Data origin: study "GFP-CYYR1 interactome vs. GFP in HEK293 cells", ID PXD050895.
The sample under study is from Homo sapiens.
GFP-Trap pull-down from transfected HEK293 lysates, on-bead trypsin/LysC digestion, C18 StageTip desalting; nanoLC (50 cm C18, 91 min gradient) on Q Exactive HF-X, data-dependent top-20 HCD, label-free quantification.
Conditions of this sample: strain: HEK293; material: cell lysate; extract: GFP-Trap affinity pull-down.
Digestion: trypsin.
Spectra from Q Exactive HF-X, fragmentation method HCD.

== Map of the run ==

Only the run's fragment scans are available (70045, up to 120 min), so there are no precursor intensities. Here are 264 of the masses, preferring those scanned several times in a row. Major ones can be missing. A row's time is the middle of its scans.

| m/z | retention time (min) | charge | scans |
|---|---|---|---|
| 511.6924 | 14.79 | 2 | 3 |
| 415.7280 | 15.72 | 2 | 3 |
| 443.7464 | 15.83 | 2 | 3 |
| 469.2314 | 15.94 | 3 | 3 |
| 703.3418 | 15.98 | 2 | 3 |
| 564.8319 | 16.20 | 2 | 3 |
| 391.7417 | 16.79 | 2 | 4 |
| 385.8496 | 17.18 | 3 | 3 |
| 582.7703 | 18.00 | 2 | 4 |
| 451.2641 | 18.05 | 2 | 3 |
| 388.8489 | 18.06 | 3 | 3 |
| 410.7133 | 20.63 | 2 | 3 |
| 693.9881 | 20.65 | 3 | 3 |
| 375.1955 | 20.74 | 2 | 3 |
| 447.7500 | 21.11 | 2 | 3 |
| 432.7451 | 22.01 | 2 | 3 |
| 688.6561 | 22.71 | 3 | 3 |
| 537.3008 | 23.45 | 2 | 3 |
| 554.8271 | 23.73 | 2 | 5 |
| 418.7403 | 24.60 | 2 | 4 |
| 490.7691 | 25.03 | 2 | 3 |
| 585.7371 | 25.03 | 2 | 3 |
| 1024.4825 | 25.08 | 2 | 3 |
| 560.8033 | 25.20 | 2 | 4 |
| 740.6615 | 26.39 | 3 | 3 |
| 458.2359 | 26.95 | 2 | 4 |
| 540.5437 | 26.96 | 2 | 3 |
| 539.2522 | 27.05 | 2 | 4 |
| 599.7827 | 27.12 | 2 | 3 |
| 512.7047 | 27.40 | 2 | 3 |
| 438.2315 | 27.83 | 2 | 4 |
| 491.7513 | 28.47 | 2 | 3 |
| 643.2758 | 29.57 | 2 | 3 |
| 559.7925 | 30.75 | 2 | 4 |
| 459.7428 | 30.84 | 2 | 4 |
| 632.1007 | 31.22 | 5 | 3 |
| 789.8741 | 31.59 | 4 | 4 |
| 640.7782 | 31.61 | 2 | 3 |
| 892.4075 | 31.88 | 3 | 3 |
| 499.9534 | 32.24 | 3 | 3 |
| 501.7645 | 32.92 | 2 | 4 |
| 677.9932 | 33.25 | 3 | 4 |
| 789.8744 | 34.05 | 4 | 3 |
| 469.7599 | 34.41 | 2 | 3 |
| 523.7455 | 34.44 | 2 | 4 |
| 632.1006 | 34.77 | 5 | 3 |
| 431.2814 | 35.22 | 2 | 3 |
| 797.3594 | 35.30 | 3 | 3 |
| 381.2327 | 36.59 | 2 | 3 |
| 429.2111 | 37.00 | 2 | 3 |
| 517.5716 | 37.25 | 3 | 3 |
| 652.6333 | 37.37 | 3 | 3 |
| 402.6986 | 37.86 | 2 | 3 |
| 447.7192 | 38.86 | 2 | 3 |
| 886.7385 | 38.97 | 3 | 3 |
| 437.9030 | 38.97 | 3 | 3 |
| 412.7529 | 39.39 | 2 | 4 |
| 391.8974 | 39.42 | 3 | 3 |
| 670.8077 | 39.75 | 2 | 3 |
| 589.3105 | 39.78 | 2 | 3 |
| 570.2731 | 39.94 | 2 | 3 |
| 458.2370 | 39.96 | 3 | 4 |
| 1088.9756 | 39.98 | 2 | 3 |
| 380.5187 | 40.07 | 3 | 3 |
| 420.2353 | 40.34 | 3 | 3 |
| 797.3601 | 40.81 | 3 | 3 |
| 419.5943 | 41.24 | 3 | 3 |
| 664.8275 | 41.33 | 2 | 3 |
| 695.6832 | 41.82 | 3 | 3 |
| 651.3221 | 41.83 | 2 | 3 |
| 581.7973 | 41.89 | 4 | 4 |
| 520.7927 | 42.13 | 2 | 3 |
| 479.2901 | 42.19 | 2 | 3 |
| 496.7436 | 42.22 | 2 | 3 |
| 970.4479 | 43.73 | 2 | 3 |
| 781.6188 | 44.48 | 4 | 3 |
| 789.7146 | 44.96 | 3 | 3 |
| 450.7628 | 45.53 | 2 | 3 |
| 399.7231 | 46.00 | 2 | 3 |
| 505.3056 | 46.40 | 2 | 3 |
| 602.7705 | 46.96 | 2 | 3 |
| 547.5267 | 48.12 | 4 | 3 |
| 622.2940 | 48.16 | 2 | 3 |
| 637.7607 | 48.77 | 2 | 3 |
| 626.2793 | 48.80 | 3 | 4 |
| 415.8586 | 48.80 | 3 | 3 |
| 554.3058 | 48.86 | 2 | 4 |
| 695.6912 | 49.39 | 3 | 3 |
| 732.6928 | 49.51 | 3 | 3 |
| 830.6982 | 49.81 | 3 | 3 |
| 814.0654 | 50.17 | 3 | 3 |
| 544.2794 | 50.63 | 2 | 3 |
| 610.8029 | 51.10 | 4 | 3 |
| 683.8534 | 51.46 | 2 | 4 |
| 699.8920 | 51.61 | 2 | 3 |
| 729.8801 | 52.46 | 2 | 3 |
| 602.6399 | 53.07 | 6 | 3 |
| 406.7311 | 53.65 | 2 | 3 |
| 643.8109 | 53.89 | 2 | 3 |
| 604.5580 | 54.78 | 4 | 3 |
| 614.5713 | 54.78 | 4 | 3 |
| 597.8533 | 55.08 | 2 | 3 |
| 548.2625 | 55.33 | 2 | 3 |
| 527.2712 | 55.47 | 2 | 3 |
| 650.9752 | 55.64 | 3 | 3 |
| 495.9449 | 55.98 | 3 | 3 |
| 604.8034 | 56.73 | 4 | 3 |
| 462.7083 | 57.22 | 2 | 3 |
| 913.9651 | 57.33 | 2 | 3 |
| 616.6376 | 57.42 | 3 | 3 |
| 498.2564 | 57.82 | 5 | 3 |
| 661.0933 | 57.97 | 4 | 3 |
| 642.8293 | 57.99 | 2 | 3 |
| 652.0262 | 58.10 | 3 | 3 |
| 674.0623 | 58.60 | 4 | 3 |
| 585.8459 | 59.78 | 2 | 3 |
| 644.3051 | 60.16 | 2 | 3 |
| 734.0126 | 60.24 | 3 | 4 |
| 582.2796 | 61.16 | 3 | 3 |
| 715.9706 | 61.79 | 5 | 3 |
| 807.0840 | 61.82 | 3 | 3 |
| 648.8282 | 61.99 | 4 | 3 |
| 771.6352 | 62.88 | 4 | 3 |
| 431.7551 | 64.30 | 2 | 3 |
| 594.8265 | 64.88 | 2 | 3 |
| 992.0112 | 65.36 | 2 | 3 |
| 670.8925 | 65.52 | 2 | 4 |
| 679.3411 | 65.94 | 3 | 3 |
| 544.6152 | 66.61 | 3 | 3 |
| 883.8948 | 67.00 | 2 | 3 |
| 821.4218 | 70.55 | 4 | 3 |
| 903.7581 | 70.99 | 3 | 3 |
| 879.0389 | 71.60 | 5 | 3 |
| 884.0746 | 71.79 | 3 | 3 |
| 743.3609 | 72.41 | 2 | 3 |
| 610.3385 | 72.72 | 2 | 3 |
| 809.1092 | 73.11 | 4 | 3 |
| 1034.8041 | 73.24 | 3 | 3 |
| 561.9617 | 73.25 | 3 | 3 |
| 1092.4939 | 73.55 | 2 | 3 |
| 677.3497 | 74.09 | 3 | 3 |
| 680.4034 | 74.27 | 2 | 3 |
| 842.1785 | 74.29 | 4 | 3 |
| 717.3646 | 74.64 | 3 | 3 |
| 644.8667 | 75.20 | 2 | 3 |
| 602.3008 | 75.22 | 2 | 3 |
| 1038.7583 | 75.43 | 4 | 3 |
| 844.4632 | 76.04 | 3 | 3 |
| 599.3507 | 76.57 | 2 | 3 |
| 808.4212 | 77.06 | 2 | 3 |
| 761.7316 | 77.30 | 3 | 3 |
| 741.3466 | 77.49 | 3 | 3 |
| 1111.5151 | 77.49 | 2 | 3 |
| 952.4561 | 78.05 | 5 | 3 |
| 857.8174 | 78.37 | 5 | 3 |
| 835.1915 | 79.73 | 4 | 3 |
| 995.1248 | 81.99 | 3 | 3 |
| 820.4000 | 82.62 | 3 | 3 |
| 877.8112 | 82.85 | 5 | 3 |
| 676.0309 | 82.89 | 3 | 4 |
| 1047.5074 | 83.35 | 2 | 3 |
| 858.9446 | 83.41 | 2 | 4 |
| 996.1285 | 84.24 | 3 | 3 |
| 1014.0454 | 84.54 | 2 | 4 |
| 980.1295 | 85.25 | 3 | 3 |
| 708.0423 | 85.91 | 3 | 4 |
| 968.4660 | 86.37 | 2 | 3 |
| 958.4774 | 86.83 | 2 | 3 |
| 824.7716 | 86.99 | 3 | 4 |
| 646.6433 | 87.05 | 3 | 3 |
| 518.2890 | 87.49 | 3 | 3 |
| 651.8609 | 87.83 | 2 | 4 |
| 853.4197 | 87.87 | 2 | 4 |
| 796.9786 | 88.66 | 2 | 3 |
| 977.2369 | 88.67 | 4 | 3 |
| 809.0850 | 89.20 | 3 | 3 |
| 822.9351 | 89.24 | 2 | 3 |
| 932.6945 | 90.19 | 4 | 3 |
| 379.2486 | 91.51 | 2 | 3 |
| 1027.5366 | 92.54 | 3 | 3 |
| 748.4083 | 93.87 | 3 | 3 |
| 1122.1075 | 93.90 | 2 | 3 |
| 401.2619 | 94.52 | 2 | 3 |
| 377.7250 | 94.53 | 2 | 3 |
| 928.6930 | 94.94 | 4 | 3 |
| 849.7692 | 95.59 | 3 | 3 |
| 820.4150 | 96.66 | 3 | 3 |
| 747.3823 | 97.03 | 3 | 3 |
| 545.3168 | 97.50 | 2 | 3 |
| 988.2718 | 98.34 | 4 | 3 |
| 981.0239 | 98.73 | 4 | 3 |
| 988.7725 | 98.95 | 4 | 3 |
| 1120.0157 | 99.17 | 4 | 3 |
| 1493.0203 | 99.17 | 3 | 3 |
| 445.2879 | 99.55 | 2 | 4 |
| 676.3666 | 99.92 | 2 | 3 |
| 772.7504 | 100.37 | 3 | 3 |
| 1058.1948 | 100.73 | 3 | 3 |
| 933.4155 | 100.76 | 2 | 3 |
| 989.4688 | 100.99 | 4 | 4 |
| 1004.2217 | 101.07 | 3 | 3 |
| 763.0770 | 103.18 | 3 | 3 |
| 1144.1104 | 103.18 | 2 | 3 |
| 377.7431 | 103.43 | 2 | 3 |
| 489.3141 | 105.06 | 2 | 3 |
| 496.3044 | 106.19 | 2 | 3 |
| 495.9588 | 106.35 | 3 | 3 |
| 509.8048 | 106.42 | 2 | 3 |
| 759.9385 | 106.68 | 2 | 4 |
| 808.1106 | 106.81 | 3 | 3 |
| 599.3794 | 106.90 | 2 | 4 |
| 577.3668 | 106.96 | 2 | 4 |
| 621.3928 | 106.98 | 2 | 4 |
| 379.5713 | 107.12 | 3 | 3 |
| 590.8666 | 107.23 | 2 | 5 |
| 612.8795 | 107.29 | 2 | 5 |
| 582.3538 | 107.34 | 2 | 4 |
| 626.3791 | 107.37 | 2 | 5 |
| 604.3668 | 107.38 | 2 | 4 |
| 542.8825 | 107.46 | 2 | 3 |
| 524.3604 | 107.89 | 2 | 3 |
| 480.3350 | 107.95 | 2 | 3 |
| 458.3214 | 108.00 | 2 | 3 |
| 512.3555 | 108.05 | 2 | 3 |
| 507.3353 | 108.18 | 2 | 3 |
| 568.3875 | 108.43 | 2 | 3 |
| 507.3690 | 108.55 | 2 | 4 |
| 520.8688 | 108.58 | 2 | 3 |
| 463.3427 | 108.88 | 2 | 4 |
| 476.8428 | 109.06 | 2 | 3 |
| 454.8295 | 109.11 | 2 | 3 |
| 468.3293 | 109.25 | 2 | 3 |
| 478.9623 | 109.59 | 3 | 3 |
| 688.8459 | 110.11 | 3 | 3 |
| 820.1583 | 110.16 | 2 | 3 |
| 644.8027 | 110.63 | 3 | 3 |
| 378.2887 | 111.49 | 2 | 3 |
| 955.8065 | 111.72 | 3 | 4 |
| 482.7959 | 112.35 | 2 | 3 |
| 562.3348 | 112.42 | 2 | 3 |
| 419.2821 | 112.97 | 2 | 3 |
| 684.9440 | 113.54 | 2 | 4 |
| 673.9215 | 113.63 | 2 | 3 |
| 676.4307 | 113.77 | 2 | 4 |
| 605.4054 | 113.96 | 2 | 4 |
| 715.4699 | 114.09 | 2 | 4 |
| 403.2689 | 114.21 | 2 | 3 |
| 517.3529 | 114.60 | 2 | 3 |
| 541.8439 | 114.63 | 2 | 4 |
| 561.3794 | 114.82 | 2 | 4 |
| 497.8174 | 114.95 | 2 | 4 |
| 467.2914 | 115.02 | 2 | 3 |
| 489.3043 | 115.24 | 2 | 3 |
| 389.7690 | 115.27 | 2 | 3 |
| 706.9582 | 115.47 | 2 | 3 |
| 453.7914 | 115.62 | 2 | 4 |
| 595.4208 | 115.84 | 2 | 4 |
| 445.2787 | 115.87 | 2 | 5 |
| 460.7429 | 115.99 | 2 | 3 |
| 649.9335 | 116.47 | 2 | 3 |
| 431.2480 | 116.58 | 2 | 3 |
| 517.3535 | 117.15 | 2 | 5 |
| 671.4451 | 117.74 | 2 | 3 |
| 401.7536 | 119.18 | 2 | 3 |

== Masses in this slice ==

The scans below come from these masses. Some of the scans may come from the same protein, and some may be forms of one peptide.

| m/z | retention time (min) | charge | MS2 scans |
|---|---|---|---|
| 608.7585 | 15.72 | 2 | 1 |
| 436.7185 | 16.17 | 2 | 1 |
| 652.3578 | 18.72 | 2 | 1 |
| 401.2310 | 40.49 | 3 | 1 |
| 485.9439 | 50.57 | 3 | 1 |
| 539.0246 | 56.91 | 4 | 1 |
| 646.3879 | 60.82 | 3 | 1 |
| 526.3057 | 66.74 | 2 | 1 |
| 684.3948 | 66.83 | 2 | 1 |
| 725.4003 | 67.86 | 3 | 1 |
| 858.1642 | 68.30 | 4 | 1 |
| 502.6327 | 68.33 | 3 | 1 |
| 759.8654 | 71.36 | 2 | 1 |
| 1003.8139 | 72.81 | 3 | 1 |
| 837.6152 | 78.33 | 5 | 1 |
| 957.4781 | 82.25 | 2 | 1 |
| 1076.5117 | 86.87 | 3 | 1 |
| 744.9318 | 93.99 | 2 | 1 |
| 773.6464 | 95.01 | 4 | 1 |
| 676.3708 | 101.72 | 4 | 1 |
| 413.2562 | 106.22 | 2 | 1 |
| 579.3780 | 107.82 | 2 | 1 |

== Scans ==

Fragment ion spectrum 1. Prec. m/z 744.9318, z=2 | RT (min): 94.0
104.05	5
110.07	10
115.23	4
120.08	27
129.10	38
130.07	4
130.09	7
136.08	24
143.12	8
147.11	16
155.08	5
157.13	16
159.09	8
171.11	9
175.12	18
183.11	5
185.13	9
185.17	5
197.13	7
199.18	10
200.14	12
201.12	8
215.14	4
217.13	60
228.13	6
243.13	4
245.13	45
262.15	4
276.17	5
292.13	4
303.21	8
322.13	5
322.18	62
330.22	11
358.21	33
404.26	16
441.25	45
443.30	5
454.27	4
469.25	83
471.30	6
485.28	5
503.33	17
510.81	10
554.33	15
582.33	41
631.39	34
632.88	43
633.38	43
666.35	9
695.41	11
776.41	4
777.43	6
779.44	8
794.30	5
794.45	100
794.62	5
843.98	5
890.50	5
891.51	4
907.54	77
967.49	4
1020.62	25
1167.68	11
Matched peaks:
y1	147.11
y2	303.21
y3	404.26
y4	503.33
y5	631.39
y6	794.45
y7	907.54
y7(2+)	454.27
y8	1020.62
y8(2+)	510.81
y9	1167.68
y10(2+)	632.88
b3	322.18
b4	469.25
b5	582.33
b6	695.41
y1-18	129.10
y1-17	130.09
y6-17	777.43
a2	197.13
a4	441.25
a5	554.33
int VT-18	183.11
int QV-28	200.14
int VT	201.12
int PF-28	217.13
int QV	228.13
int PF	245.13
int YQ	292.13
int LPF	358.21
int QVTR	485.28
immonium F	120.08
immonium Y	136.08
y10(2+) iso1	633.38
Possible sequences: {"[Gln->pyro-Glu]-QLPFLLYQVTRK": "firm, 99%"}
Protein: Probable proline--tRNA ligase, mitochondrial (PARS2, Q7L3T8)

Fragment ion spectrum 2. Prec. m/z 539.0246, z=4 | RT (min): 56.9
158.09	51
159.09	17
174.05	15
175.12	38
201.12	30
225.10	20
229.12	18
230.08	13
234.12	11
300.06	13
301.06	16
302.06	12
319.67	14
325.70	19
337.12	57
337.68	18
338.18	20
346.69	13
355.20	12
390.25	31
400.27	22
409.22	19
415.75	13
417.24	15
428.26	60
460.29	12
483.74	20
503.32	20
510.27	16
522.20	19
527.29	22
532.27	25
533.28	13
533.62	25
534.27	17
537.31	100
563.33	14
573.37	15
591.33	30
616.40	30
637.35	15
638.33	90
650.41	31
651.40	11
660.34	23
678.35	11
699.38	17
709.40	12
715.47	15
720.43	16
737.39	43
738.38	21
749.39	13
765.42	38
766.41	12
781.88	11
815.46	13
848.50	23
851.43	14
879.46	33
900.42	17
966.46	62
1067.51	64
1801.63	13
Matched peaks:
y1	175.12
y3	417.24
y4	532.27
y5	660.34
y8	1067.51
y8(2+)	534.27
y12(2+)	738.38
y13(2+)	781.88
b4	428.26
b5	591.33
b6	678.35
b7	749.39
y1-17	158.09
a4	400.27
a5	563.33
int LSH	338.18
int ALSH	409.22
Possible sequences: {"RISAYSALSHPYFQDLER": "firm, 99%"}
Protein: Cyclin-dependent kinase 6 (CDK6, Q00534)

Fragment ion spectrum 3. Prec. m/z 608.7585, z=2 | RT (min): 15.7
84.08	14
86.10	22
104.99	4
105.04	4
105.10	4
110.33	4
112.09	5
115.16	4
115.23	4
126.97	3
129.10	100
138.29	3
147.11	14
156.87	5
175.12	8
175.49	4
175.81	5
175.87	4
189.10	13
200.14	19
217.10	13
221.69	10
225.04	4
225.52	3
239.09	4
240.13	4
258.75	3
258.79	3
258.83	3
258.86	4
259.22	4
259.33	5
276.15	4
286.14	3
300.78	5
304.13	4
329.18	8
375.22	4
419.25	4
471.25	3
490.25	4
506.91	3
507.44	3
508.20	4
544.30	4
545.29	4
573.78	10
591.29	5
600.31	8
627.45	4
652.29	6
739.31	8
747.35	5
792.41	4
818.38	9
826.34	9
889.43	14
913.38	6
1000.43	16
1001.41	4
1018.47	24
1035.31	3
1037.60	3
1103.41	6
Matched peaks:
y1	175.12
y6	652.29
y7	739.31
y8	826.34
y9	913.38
y11	1103.41
b2	217.10
b3	304.13
a2	189.10
immonium L/I	86.10
immonium R-17	112.09
Possible sequences: {"LCSSSSSDTSSR": "firm, 99%"}
Protein: Zinc finger C3HC-type protein 1 (ZC3HC1, Q86WB0)
Probable second peptide in the scan: AKEAAEQDVEK, 2+, precursor 609.30. Ions: y1 147.11, b2 200.14, y2 276.15, b3 329.18, y3 375.22, b5 471.25, y4 490.25, y6 747.35, y7 818.38

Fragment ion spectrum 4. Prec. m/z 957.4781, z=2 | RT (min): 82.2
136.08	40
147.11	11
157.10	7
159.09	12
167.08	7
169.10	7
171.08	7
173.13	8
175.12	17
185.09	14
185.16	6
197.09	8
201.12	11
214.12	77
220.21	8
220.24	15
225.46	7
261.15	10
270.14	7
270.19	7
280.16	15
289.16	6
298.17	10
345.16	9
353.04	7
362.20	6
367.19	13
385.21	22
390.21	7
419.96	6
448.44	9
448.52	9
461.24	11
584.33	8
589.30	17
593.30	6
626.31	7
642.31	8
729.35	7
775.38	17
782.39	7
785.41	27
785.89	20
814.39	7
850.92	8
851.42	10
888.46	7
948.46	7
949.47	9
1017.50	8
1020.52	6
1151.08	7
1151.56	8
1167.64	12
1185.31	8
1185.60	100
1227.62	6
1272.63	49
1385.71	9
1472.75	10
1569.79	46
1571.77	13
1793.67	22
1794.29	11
Matched peaks:
y1	175.12
y2	289.16
y3	390.21
y4	461.24
y5	589.30
y6	775.38
y7	888.46
y8	1017.50
y10	1185.60
y10(2+)	593.30
y11	1272.63
y12	1385.71
y13	1472.75
y14	1569.79
y14(2+)	785.41
y15(2+)	850.92
b2	214.12
b3	345.16
b6	642.31
b7	729.35
b2-17	197.09
precursor-18(2+)	948.46
int PS-28	157.10
int PS-18	167.08
int PA	169.10
int SL-28	173.13
int PS	185.09
int SL	201.12
int PSL-18	280.16
int PSL	298.17
immonium W	159.09
y15(2+) iso1	851.42
Possible sequences: {"VNMPSLSPAELWQATNR": "firm, 99%"}
Protein: Probable proline--tRNA ligase, mitochondrial (PARS2, Q7L3T8)

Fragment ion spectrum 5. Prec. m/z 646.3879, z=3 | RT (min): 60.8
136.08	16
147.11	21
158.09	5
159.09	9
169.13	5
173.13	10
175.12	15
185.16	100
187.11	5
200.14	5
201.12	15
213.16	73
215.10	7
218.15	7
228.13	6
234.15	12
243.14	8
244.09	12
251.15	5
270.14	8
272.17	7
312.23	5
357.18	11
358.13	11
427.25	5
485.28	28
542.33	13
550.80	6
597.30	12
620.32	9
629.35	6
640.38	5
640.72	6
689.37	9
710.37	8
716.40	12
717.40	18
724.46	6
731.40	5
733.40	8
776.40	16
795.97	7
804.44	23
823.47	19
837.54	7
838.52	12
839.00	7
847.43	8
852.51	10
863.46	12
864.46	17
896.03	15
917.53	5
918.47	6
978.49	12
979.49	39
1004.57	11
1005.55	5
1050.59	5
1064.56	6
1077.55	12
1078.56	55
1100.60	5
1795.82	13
Matched peaks:
y1	147.11
y2	234.15
y10	1100.60
y10(2+)	550.80
b2	213.16
b6	724.46
b7	837.54
b14(2+)	795.97
b15(2+)	852.51
b16(2+)	896.03
a2	185.16
precursor-18(3+)	640.38
precursor-17(3+)	640.72
Possible sequences: {"IVIRELLPNGLRESISK": "good, 90%"}
Protein: Importin-9 (IPO9, Q96P70)
Probable second peptide in the scan: VIVDFSSPNIAK, 2+, precursor 645.36. Ions: y2 218.15, b3 312.23, b4 427.25, y5 542.33, y8 863.46, y9 978.49, y10 1077.55

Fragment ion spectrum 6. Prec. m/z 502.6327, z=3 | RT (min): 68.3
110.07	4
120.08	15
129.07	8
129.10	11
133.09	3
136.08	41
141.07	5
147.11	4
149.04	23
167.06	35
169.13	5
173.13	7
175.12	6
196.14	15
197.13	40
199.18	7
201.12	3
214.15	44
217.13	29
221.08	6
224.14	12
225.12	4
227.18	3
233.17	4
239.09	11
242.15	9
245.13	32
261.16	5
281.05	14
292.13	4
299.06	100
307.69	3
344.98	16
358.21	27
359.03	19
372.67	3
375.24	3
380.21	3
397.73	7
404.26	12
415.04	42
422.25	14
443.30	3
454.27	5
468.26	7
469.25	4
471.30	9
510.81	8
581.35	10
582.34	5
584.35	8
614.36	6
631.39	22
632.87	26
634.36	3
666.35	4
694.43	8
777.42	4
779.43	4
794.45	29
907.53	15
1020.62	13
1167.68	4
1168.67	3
Against scan 1, this peptide measures about 17.03 Da heavier. Recurring here: scan 1's y5, y6, y7, y7(2+), y8, y8(2+), y9 and y10(2+).
Matched peaks:
y1	147.11
y3	404.26
y5	631.39
y6	794.45
y6(2+)	397.73
y7	907.53
y7(2+)	454.27
y8	1020.62
y8(2+)	510.81
y9	1167.68
y9(2+)	584.35
y10(2+)	632.87
y10(3+)	422.25
b2	242.15
y1-18	129.10
y5-17	614.36
y5-17(2+)	307.69
y6-17	777.42
b2-18	224.14
b2-17	225.12
b4-18	468.26
b5-18	581.35
b6-18	694.43
a2	214.15
int LPF	358.21
int LPFL	471.30
int PFLLY	634.36
immonium F	120.08
immonium Y	136.08
Possible sequences: {"QLPFLLYQVTRK": "firm, 99%"}
Protein: Probable proline--tRNA ligase, mitochondrial (PARS2, Q7L3T8)

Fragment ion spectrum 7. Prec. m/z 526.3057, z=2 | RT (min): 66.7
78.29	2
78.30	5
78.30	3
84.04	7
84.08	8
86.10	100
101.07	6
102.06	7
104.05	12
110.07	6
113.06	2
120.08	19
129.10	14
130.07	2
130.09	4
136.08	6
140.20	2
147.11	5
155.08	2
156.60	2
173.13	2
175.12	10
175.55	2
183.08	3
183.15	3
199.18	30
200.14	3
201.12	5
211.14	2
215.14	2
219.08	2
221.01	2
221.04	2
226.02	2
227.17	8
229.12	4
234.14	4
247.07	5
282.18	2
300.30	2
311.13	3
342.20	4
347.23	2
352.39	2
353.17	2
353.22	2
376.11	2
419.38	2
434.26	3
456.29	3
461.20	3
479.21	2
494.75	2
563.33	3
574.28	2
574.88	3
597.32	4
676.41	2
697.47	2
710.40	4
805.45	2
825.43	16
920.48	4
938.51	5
Matched peaks:
y1	147.11
y2	234.14
y3	347.23
y4	434.26
y5	597.32
y6	710.40
y7	825.43
y8	938.51
b2	227.17
b3	342.20
y1-18	129.10
y1-17	130.09
a2	199.18
int SL-28	173.13
int SL	201.12
int LD	229.12
immonium K-17	84.08
immonium L/I	86.10
immonium Y	136.08
Possible sequences: {"ILDLYSLSK": "firm, 99%"}
Protein: Lysine-specific demethylase 5C (KDM5C, P41229) (or a close relative)

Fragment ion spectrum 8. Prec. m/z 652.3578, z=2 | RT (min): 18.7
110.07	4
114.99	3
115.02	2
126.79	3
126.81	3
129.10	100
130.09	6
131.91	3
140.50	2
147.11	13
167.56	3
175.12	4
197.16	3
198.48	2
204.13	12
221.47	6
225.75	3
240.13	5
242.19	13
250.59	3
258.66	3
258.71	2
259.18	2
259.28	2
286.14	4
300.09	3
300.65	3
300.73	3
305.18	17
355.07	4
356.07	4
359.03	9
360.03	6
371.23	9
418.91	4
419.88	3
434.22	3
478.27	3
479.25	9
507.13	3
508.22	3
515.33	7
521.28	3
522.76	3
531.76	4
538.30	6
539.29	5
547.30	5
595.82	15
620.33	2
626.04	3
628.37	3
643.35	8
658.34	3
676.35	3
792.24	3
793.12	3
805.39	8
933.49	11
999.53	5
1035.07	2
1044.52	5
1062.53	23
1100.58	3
Matched peaks:
y1	147.11
y2	204.13
y3	305.18
y4	434.22
y5	547.30
y6	676.35
y7	805.39
y8	933.49
y9	1062.53
y9(2+)	531.76
y10(2+)	595.82
b2	242.19
b3	371.23
b5	628.37
b8	999.53
b9	1100.58
y1-18	129.10
y1-17	130.09
y6-18	658.34
y9-18	1044.52
y9-18(2+)	522.76
precursor-18(2+)	643.35
Possible sequences: {"LKEKEELETGK": "firm, 99%"}
Protein: Eukaryotic translation initiation factor 5B (EIF5B, O60841)

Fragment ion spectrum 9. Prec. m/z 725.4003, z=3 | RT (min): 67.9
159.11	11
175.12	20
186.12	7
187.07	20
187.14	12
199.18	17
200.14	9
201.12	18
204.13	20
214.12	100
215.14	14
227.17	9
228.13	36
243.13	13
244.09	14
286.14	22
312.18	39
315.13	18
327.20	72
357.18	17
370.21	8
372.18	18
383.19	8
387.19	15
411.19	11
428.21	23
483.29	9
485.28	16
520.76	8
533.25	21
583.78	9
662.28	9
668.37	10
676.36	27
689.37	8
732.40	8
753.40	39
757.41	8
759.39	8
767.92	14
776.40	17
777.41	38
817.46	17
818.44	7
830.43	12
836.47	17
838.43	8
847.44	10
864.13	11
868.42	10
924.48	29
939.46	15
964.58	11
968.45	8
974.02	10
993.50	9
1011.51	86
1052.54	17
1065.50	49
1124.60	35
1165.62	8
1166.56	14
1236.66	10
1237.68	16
Matched peaks:
y1	175.12
y2	312.18
y6	753.40
y7	868.42
y8	939.46
y9	1052.54
y10	1165.62
y11	1236.66
y13(2+)	732.40
y14(2+)	767.92
y15(2+)	817.46
y18(2+)	974.02
b2	228.13
b3	357.18
b4	428.21
b4-17	411.19
a2	200.14
int NEA	315.13
int AVQA	370.21
Possible sequences: {"INEAIVAVQAIIADPKTDHR": "firm, 99%"}
Protein: RNA transcription, translation and transport factor protein (RTRAF, Q9Y224)
Probable second peptide in the scan: VNLLSFTGSTQVGK, 2+, precursor 725.90. Ions: y2 204.13, b2 214.12, b3 327.20, y7 676.36, y8 777.41, y9 924.48, y10 1011.51, y11 1124.60, y12 1237.68

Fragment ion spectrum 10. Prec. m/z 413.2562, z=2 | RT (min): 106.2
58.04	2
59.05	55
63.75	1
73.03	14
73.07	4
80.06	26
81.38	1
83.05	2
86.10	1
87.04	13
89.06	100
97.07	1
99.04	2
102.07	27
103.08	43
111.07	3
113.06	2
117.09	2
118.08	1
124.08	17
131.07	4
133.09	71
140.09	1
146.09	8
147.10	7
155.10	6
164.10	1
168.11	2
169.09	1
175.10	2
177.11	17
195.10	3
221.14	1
Matched peaks: -
Possible sequences: unknown

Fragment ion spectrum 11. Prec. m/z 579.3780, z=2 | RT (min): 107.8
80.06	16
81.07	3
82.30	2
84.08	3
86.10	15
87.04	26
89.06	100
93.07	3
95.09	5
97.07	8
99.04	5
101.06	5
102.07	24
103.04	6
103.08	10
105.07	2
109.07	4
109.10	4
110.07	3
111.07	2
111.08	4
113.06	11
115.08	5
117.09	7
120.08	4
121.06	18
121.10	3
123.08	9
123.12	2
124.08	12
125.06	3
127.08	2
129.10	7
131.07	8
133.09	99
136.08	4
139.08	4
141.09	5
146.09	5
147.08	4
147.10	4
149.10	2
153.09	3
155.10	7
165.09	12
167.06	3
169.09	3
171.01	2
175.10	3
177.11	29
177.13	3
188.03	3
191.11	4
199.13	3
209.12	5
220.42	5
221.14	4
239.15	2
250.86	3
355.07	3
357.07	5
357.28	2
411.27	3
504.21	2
Matched peaks: -
Possible sequences: none found

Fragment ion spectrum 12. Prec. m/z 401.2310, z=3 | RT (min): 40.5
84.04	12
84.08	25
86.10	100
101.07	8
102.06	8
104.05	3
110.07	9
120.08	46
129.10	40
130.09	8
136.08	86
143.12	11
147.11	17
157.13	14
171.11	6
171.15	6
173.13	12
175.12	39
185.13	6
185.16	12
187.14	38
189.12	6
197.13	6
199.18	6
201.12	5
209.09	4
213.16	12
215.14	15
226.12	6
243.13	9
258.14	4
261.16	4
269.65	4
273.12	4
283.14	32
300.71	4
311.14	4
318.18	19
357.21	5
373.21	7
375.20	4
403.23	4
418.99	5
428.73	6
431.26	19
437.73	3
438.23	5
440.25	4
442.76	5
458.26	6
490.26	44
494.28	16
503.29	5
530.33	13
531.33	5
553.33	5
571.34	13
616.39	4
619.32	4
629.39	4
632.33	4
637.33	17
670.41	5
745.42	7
Matched peaks:
y1	175.12
y3	375.20
y4	503.29
y5	632.33
y6	745.42
y6(2+)	373.21
y7(2+)	437.73
y8(2+)	494.28
b2	215.14
y7-18(2+)	428.73
b2-18	197.13
a2	187.14
immonium E-18	84.04
immonium K-17	84.08
immonium L/I	86.10
immonium E	102.06
Possible sequences: {"TLLELEKAER": "firm, 99%"}
Protein: Lysine-specific demethylase 5C (KDM5C, P41229)
Probable second peptide in the scan: KEVTIVVLGNK, 3+, precursor 400.58. Ions: y1 147.11, b2 258.14, y2 261.16, y3 318.18, b3 357.21, y4 431.26, b4 458.26, y5 530.33, b5 571.34, b6 670.41

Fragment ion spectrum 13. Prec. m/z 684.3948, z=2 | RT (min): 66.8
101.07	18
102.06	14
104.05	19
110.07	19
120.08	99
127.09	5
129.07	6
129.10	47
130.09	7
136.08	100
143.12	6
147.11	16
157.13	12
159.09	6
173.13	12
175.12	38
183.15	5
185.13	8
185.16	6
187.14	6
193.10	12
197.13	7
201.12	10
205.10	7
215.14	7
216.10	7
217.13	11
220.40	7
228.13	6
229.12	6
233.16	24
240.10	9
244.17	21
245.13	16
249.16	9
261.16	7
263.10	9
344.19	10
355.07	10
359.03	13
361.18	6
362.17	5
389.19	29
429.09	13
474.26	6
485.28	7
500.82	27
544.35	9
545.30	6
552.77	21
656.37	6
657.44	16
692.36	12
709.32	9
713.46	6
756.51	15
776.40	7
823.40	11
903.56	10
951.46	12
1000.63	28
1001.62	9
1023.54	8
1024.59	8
Matched peaks:
y1	175.12
y5	544.35
y6	657.44
y7	756.51
y8	903.56
y9	1000.63
y9(2+)	500.82
b2	205.10
int PFV	344.19
immonium F	120.08
immonium Y	136.08
Possible sequences: {"FGYPFVIIAGKR": "firm, 99%"}
Protein: Probable proline--tRNA ligase, mitochondrial (PARS2, Q7L3T8)
Probable second peptide in the scan: VGMQQMFALGER, 2+, precursor 683.83. Ions: y3 361.18, y4 474.26, y5 545.30, y8 951.46

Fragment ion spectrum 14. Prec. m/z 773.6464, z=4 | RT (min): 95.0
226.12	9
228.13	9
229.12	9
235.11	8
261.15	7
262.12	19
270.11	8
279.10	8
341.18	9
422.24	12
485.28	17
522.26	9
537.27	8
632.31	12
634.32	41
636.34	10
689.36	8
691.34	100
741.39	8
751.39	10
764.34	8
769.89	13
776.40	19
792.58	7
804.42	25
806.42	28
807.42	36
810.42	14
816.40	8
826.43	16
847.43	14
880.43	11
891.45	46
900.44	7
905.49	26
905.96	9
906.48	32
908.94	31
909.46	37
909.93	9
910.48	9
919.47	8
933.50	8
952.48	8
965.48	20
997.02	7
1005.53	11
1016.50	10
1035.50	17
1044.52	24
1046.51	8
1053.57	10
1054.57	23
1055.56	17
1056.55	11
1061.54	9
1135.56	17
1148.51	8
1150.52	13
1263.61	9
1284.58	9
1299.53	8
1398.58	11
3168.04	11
Matched peaks:
y3	422.24
y4	537.27
y5	634.32
y6	691.34
y7	804.42
y8	891.45
y10	1061.54
b2	279.10
b5	632.31
b14(2+)	880.43
b15(2+)	908.94
b16(2+)	965.48
b18(2+)	1044.52
b15-17(2+)	900.44
b18-18(2+)	1035.50
b20-18(2+)	1135.56
int PQ	226.12
int GPD	270.11
Possible sequences: {"YDPQKEAELRTWIEGLTGLSIGPDFQK": "firm, 99%"}
Protein: Calponin-2 (CNN2, Q99439)

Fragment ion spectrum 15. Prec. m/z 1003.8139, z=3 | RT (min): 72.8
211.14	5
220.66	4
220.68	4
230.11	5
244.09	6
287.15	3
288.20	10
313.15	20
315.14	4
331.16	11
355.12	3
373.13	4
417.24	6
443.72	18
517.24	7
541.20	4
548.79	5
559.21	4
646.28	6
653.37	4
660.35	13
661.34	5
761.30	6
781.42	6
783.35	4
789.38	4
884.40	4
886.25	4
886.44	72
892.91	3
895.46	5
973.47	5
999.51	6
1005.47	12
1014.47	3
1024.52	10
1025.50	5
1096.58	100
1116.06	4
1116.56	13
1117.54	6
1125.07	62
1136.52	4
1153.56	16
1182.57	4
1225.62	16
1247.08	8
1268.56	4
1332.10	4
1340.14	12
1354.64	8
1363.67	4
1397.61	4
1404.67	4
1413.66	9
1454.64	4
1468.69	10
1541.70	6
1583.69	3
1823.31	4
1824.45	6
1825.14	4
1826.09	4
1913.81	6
Matched peaks:
y2	288.20
y3	417.24
y5	660.35
y6	789.38
y7	886.44
y7(2+)	443.72
y8	999.51
y9	1096.58
y9(2+)	548.79
y10	1225.62
y11	1354.64
y12	1468.69
y19(2+)	1125.07
y20(2+)	1182.57
y21(2+)	1247.08
y22(2+)	1340.14
b3	331.16
b4	517.24
b5	646.28
b6	761.30
b8	1014.47
b12	1413.66
b13	1541.70
b15(2+)	892.91
y19-18(2+)	1116.06
y19-17(2+)	1116.56
b3-18	313.15
b15-17(2+)	884.40
int PL	211.14
int TQ	230.11
int NE	244.09
int QW-28	287.15
int QW	315.14
int NEE-18	355.12
int NEE	373.13
int PRTQGL	653.37
Possible sequences: {"TTQWEDPRTQGLQNEEPLPEGWEIR": "firm, 99%"}
Protein: NEDD4-like E3 ubiquitin-protein ligase WWP1 (WWP1, Q9H0M0)

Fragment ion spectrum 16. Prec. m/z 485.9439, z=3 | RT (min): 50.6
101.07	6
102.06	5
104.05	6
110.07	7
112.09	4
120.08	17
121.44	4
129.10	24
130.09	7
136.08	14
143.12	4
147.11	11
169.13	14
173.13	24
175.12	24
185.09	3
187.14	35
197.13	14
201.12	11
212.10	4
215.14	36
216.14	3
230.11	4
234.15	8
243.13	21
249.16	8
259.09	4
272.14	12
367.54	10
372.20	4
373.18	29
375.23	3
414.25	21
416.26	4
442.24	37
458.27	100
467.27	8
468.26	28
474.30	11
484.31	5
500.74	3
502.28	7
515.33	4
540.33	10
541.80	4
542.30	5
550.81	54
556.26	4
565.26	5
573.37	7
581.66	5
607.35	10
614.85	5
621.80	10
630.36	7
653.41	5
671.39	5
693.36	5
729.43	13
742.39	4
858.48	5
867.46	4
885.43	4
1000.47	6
Against scan 5, the neutral mass is about 481.33 Da lighter. Recurring here: scan 5's y1, y2 and y10(2+). Moved by the same mass: that scan's b6 to 243.13 (b2 here).
Matched peaks:
y1	147.11
y2	234.15
y9(2+)	502.28
y10(2+)	550.81
y10(3+)	367.54
y11(2+)	607.35
b2	243.13
y1-18	129.10
y1-17	130.09
y10-18(2+)	541.80
y10-17(2+)	542.30
a1	102.06
a2	215.14
int RES	373.18
immonium R-17	112.09
Possible sequences: {"ELLPNGLRESISK": "good, 90%"}
Protein: Importin-9 (IPO9, Q96P70)

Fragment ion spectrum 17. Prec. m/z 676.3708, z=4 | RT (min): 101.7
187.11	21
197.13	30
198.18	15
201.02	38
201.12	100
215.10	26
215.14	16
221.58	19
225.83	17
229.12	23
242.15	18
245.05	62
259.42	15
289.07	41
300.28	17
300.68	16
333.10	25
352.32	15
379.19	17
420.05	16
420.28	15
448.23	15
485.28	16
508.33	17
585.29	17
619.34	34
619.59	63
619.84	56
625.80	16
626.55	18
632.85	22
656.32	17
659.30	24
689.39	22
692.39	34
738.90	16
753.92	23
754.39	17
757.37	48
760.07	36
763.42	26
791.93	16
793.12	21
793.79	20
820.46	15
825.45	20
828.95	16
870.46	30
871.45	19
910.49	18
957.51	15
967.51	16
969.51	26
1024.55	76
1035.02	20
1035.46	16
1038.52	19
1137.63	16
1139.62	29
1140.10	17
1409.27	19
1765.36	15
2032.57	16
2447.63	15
Matched peaks:
y3	448.23
y4	585.29
y5	656.32
y6	757.37
y6(2+)	379.19
y7	870.46
y8	969.51
y19(2+)	1139.62
y19(3+)	760.07
y21(3+)	825.45
y21(4+)	619.34
b2	229.12
a2	201.12
y21(4+) iso1	619.59
y21(4+) iso2	619.84
Possible sequences: {"DLPVGLEELRQLELQVLTAHSWR": "good, 90%"}
Protein: Lysine-specific demethylase 5C (KDM5C, P41229) (or a close relative)

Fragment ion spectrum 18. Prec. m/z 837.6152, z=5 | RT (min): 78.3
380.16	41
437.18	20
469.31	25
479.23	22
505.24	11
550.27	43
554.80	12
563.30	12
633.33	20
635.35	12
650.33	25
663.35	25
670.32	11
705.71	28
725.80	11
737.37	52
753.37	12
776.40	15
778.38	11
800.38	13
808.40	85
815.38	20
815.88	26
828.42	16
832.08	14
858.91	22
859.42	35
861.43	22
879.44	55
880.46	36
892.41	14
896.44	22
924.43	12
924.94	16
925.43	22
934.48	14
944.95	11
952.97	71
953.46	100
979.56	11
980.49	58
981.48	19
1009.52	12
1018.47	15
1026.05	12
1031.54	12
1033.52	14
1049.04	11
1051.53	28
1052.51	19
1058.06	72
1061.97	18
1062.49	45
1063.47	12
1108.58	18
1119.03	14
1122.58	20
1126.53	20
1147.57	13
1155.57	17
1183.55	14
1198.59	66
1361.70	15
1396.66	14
Matched peaks:
y7	934.48
y8	1033.52
y11	1361.70
y15(2+)	896.44
y16(2+)	952.97
y17(2+)	1009.52
y18(2+)	1058.06
y18(3+)	705.71
b12(2+)	670.32
y18-64(2+)	1026.05
y18-18(2+)	1049.04
Possible sequences: {"VNPSQTHNNLYAWGQETGAPILTDDVSLQVFM[Oxidation]DHLKK at M+1": "tentative, 45%"}
Protein: Protein transport protein Sec23B (SEC23B, Q15437), if the peptide is right

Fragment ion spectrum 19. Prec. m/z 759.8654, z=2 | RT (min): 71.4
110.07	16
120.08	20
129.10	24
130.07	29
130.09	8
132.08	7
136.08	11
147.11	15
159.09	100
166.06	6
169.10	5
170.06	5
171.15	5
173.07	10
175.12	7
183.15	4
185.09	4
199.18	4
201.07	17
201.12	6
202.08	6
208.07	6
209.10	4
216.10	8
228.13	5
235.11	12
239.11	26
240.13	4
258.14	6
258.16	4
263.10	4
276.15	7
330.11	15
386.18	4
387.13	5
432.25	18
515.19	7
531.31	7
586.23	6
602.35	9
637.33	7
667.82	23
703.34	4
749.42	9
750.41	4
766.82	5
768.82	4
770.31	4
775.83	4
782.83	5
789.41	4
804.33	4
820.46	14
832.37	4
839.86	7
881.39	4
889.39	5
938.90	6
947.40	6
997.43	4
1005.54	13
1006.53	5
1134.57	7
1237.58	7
Matched peaks:
y1	147.11
y2	276.15
y4	432.25
y5	531.31
y6	602.35
y7	749.42
y8	820.46
y10	1005.54
y11	1134.57
y12	1237.58
y13(2+)	667.82
y14(2+)	703.34
b2	185.09
b8	770.31
y1-18	129.10
y1-17	130.09
y2-18	258.14
int AVG	228.13
int PCEG	387.13
int PCEGQ	515.19
int PCEGQA	586.23
immonium F	120.08
Possible sequences: {"[Acetyl]-AAPCEGQAFAVGVEK": "firm, 99%"}
Protein: Zinc finger C3HC-type protein 1 (ZC3HC1, Q86WB0)

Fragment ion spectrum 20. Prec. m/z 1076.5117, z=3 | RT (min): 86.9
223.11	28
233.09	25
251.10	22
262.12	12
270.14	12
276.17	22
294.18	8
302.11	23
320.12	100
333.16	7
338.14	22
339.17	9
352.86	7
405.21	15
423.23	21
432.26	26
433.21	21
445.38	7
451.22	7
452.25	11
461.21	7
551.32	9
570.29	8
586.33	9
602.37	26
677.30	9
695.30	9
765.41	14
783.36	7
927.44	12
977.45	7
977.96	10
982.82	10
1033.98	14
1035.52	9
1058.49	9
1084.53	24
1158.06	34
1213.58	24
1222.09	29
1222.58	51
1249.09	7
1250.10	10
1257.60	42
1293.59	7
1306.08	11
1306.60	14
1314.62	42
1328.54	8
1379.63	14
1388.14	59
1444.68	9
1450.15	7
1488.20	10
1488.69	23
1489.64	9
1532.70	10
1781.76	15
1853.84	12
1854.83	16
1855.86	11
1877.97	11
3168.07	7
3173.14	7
Matched peaks:
y2	276.17
y4	432.26
y6	602.37
y7	765.41
y18	1855.86
b2	251.10
b3	338.14
b4	451.22
b7	783.36
b9	1058.49
b14	1532.70
y24-17(2+)	1250.10
y25-18(2+)	1306.60
b2-18	233.09
b3-18	320.12
b4-18	433.21
b6-17	695.30
b18-17(2+)	977.96
a2	223.11
int FNA	333.16
int FNAQ	461.21
Possible sequences: {"YSSIFNAQFTNVCGKPTLAEMGCYGLGVTR": "good, 90%"}
Protein: Probable proline--tRNA ligase, mitochondrial (PARS2, Q7L3T8)

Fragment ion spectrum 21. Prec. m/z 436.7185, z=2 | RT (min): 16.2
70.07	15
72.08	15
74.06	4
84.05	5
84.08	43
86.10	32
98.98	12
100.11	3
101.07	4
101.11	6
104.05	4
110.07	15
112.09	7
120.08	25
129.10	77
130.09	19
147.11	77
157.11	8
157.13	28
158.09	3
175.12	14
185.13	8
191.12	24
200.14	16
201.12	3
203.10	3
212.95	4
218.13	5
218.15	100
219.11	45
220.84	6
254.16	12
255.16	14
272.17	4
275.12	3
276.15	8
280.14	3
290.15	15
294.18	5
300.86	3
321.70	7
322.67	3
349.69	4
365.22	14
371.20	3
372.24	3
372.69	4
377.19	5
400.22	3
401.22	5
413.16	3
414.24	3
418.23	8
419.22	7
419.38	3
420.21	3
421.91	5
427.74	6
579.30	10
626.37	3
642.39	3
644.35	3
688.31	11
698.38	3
Matched peaks:
y1	147.11
y2	276.15
y6	688.31
b2	185.13
y1-18	129.10
y1-17	130.09
a2	157.13
int CTAH	413.16
immonium T	74.06
immonium E-18	84.05
immonium K-17	84.08
immonium L/I	86.10
immonium K	101.11
immonium H	110.07
Possible sequences: {"ALCTAHEK": "good, 85%"}
Protein: Zinc finger C3HC-type protein 1 (ZC3HC1, Q86WB0)

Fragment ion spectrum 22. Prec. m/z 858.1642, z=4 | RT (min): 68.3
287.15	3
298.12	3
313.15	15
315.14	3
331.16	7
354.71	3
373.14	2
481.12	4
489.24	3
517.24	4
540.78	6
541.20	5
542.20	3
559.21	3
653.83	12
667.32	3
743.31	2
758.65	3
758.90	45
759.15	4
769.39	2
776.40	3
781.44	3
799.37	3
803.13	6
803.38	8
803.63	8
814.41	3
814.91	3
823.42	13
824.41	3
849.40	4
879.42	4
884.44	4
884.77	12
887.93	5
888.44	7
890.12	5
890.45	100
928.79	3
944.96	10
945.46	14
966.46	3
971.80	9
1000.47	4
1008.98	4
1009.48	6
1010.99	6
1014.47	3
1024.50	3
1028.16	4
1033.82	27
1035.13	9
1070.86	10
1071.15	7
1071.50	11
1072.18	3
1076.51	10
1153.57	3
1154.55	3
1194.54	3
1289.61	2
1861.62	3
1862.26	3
Against scan 15, the neutral mass is about 420.21 Da heavier. The peaks in common include that scan's b3, b4 and b8. Shifted by that mass, divided by the ion's charge: that scan's y7(2+) to 653.83 (y10(2+) here), y9(2+) to 758.90 (y12(2+) here).
Matched peaks:
y5(2+)	354.71
y8(2+)	540.78
y10(2+)	653.83
y12(2+)	758.90
y13(2+)	823.42
y14(2+)	887.93
y15(2+)	944.96
y16(2+)	1008.98
y22(3+)	890.45
y23(3+)	928.79
y24(3+)	971.80
y25(3+)	1033.82
y26(3+)	1076.51
b3	331.16
b4	517.24
b8	1014.47
y10-17	1289.61
y13-18(2+)	814.41
y13-17(2+)	814.91
y14-17(2+)	879.42
y16-17(2+)	1000.47
b3-18	313.15
b6-18	743.31
a4	489.24
int QW-28	287.15
int QW	315.14
int NEE	373.14
int QWED	559.21
y14(2+) iso1	888.44
y15(2+) iso1	945.46
y16(2+) iso1	1009.48
Possible sequences: {"TTQWEDPRTQGLQNEEPLPEGWEIRYTR": "firm, 99%"}
Protein: NEDD4-like E3 ubiquitin-protein ligase WWP1 (WWP1, Q9H0M0)

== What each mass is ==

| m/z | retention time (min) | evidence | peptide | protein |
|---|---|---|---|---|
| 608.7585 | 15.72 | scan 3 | LCSSSSSDTSSR | ZC3HC1 |
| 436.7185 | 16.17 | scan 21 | ALCTAHEK | ZC3HC1 |
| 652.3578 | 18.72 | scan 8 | LKEKEELETGK | EIF5B |
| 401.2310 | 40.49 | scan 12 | TLLELEKAER | KDM5C |
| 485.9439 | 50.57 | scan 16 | ELLPNGLRESISK | IPO9 |
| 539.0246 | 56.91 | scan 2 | RISAYSALSHPYFQDLER | CDK6 |
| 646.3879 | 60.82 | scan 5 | IVIRELLPNGLRESISK | IPO9 |
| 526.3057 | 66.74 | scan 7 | ILDLYSLSK | KDM5C (or a close relative) |
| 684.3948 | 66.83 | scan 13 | FGYPFVIIAGKR | PARS2 |
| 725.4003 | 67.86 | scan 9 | INEAIVAVQAIIADPKTDHR | RTRAF |
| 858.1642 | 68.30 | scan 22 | TTQWEDPRTQGLQNEEPLPEGWEIRYTR | WWP1 |
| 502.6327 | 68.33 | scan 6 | QLPFLLYQVTRK | PARS2 |
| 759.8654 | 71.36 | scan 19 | [Acetyl]-AAPCEGQAFAVGVEK | ZC3HC1 |
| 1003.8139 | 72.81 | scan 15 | TTQWEDPRTQGLQNEEPLPEGWEIR | WWP1 |
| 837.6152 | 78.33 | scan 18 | VNPSQTHNNLYAWGQETGAPILTDDVSLQVFM[Oxidation]DHLKK at M+1 (only a guess) | SEC23B, if the peptide is right |
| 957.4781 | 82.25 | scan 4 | VNMPSLSPAELWQATNR | PARS2 |
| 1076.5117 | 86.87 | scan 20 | YSSIFNAQFTNVCGKPTLAEMGCYGLGVTR | PARS2 |
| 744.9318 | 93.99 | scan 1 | [Gln->pyro-Glu]-QLPFLLYQVTRK | PARS2 |
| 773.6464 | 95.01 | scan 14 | YDPQKEAELRTWIEGLTGLSIGPDFQK | CNN2 |
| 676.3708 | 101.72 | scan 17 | DLPVGLEELRQLELQVLTAHSWR | KDM5C (or a close relative) |
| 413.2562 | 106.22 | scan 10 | unassigned | - |
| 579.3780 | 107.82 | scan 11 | unassigned | - |

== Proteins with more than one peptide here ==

- Scans 1, 4, 6, 13 and 20: 4 peptides of Probable proline--tRNA ligase, mitochondrial (PARS2, Q7L3T8). These scans cover residues 117-133, 176-187, 317-346 and 428-439 of its 475 residues.
- Scans 3, 19 and 21: 3 peptides of Zinc finger C3HC-type protein 1 (ZC3HC1, Q86WB0). These scans cover residues 2-16, 147-154 and 405-416 of its 502 residues.
- Scans 5 and 16: 2 peptides of Importin-9 (IPO9, Q96P70). These scans cover residues 107-123 of its 1041 residues.
- Scans 7, 12 and 17: 3 peptides of Lysine-specific demethylase 5C (KDM5C, P41229). These scans cover residues 109-117, 1060-1082 and 1436-1445 of its 1560 residues. 2 of the peptides could also come from a close relative.
- Scans 15 and 22: 2 peptides of NEDD4-like E3 ubiquitin-protein ligase WWP1 (WWP1, Q9H0M0). These scans cover residues 481-508 of its 922 residues.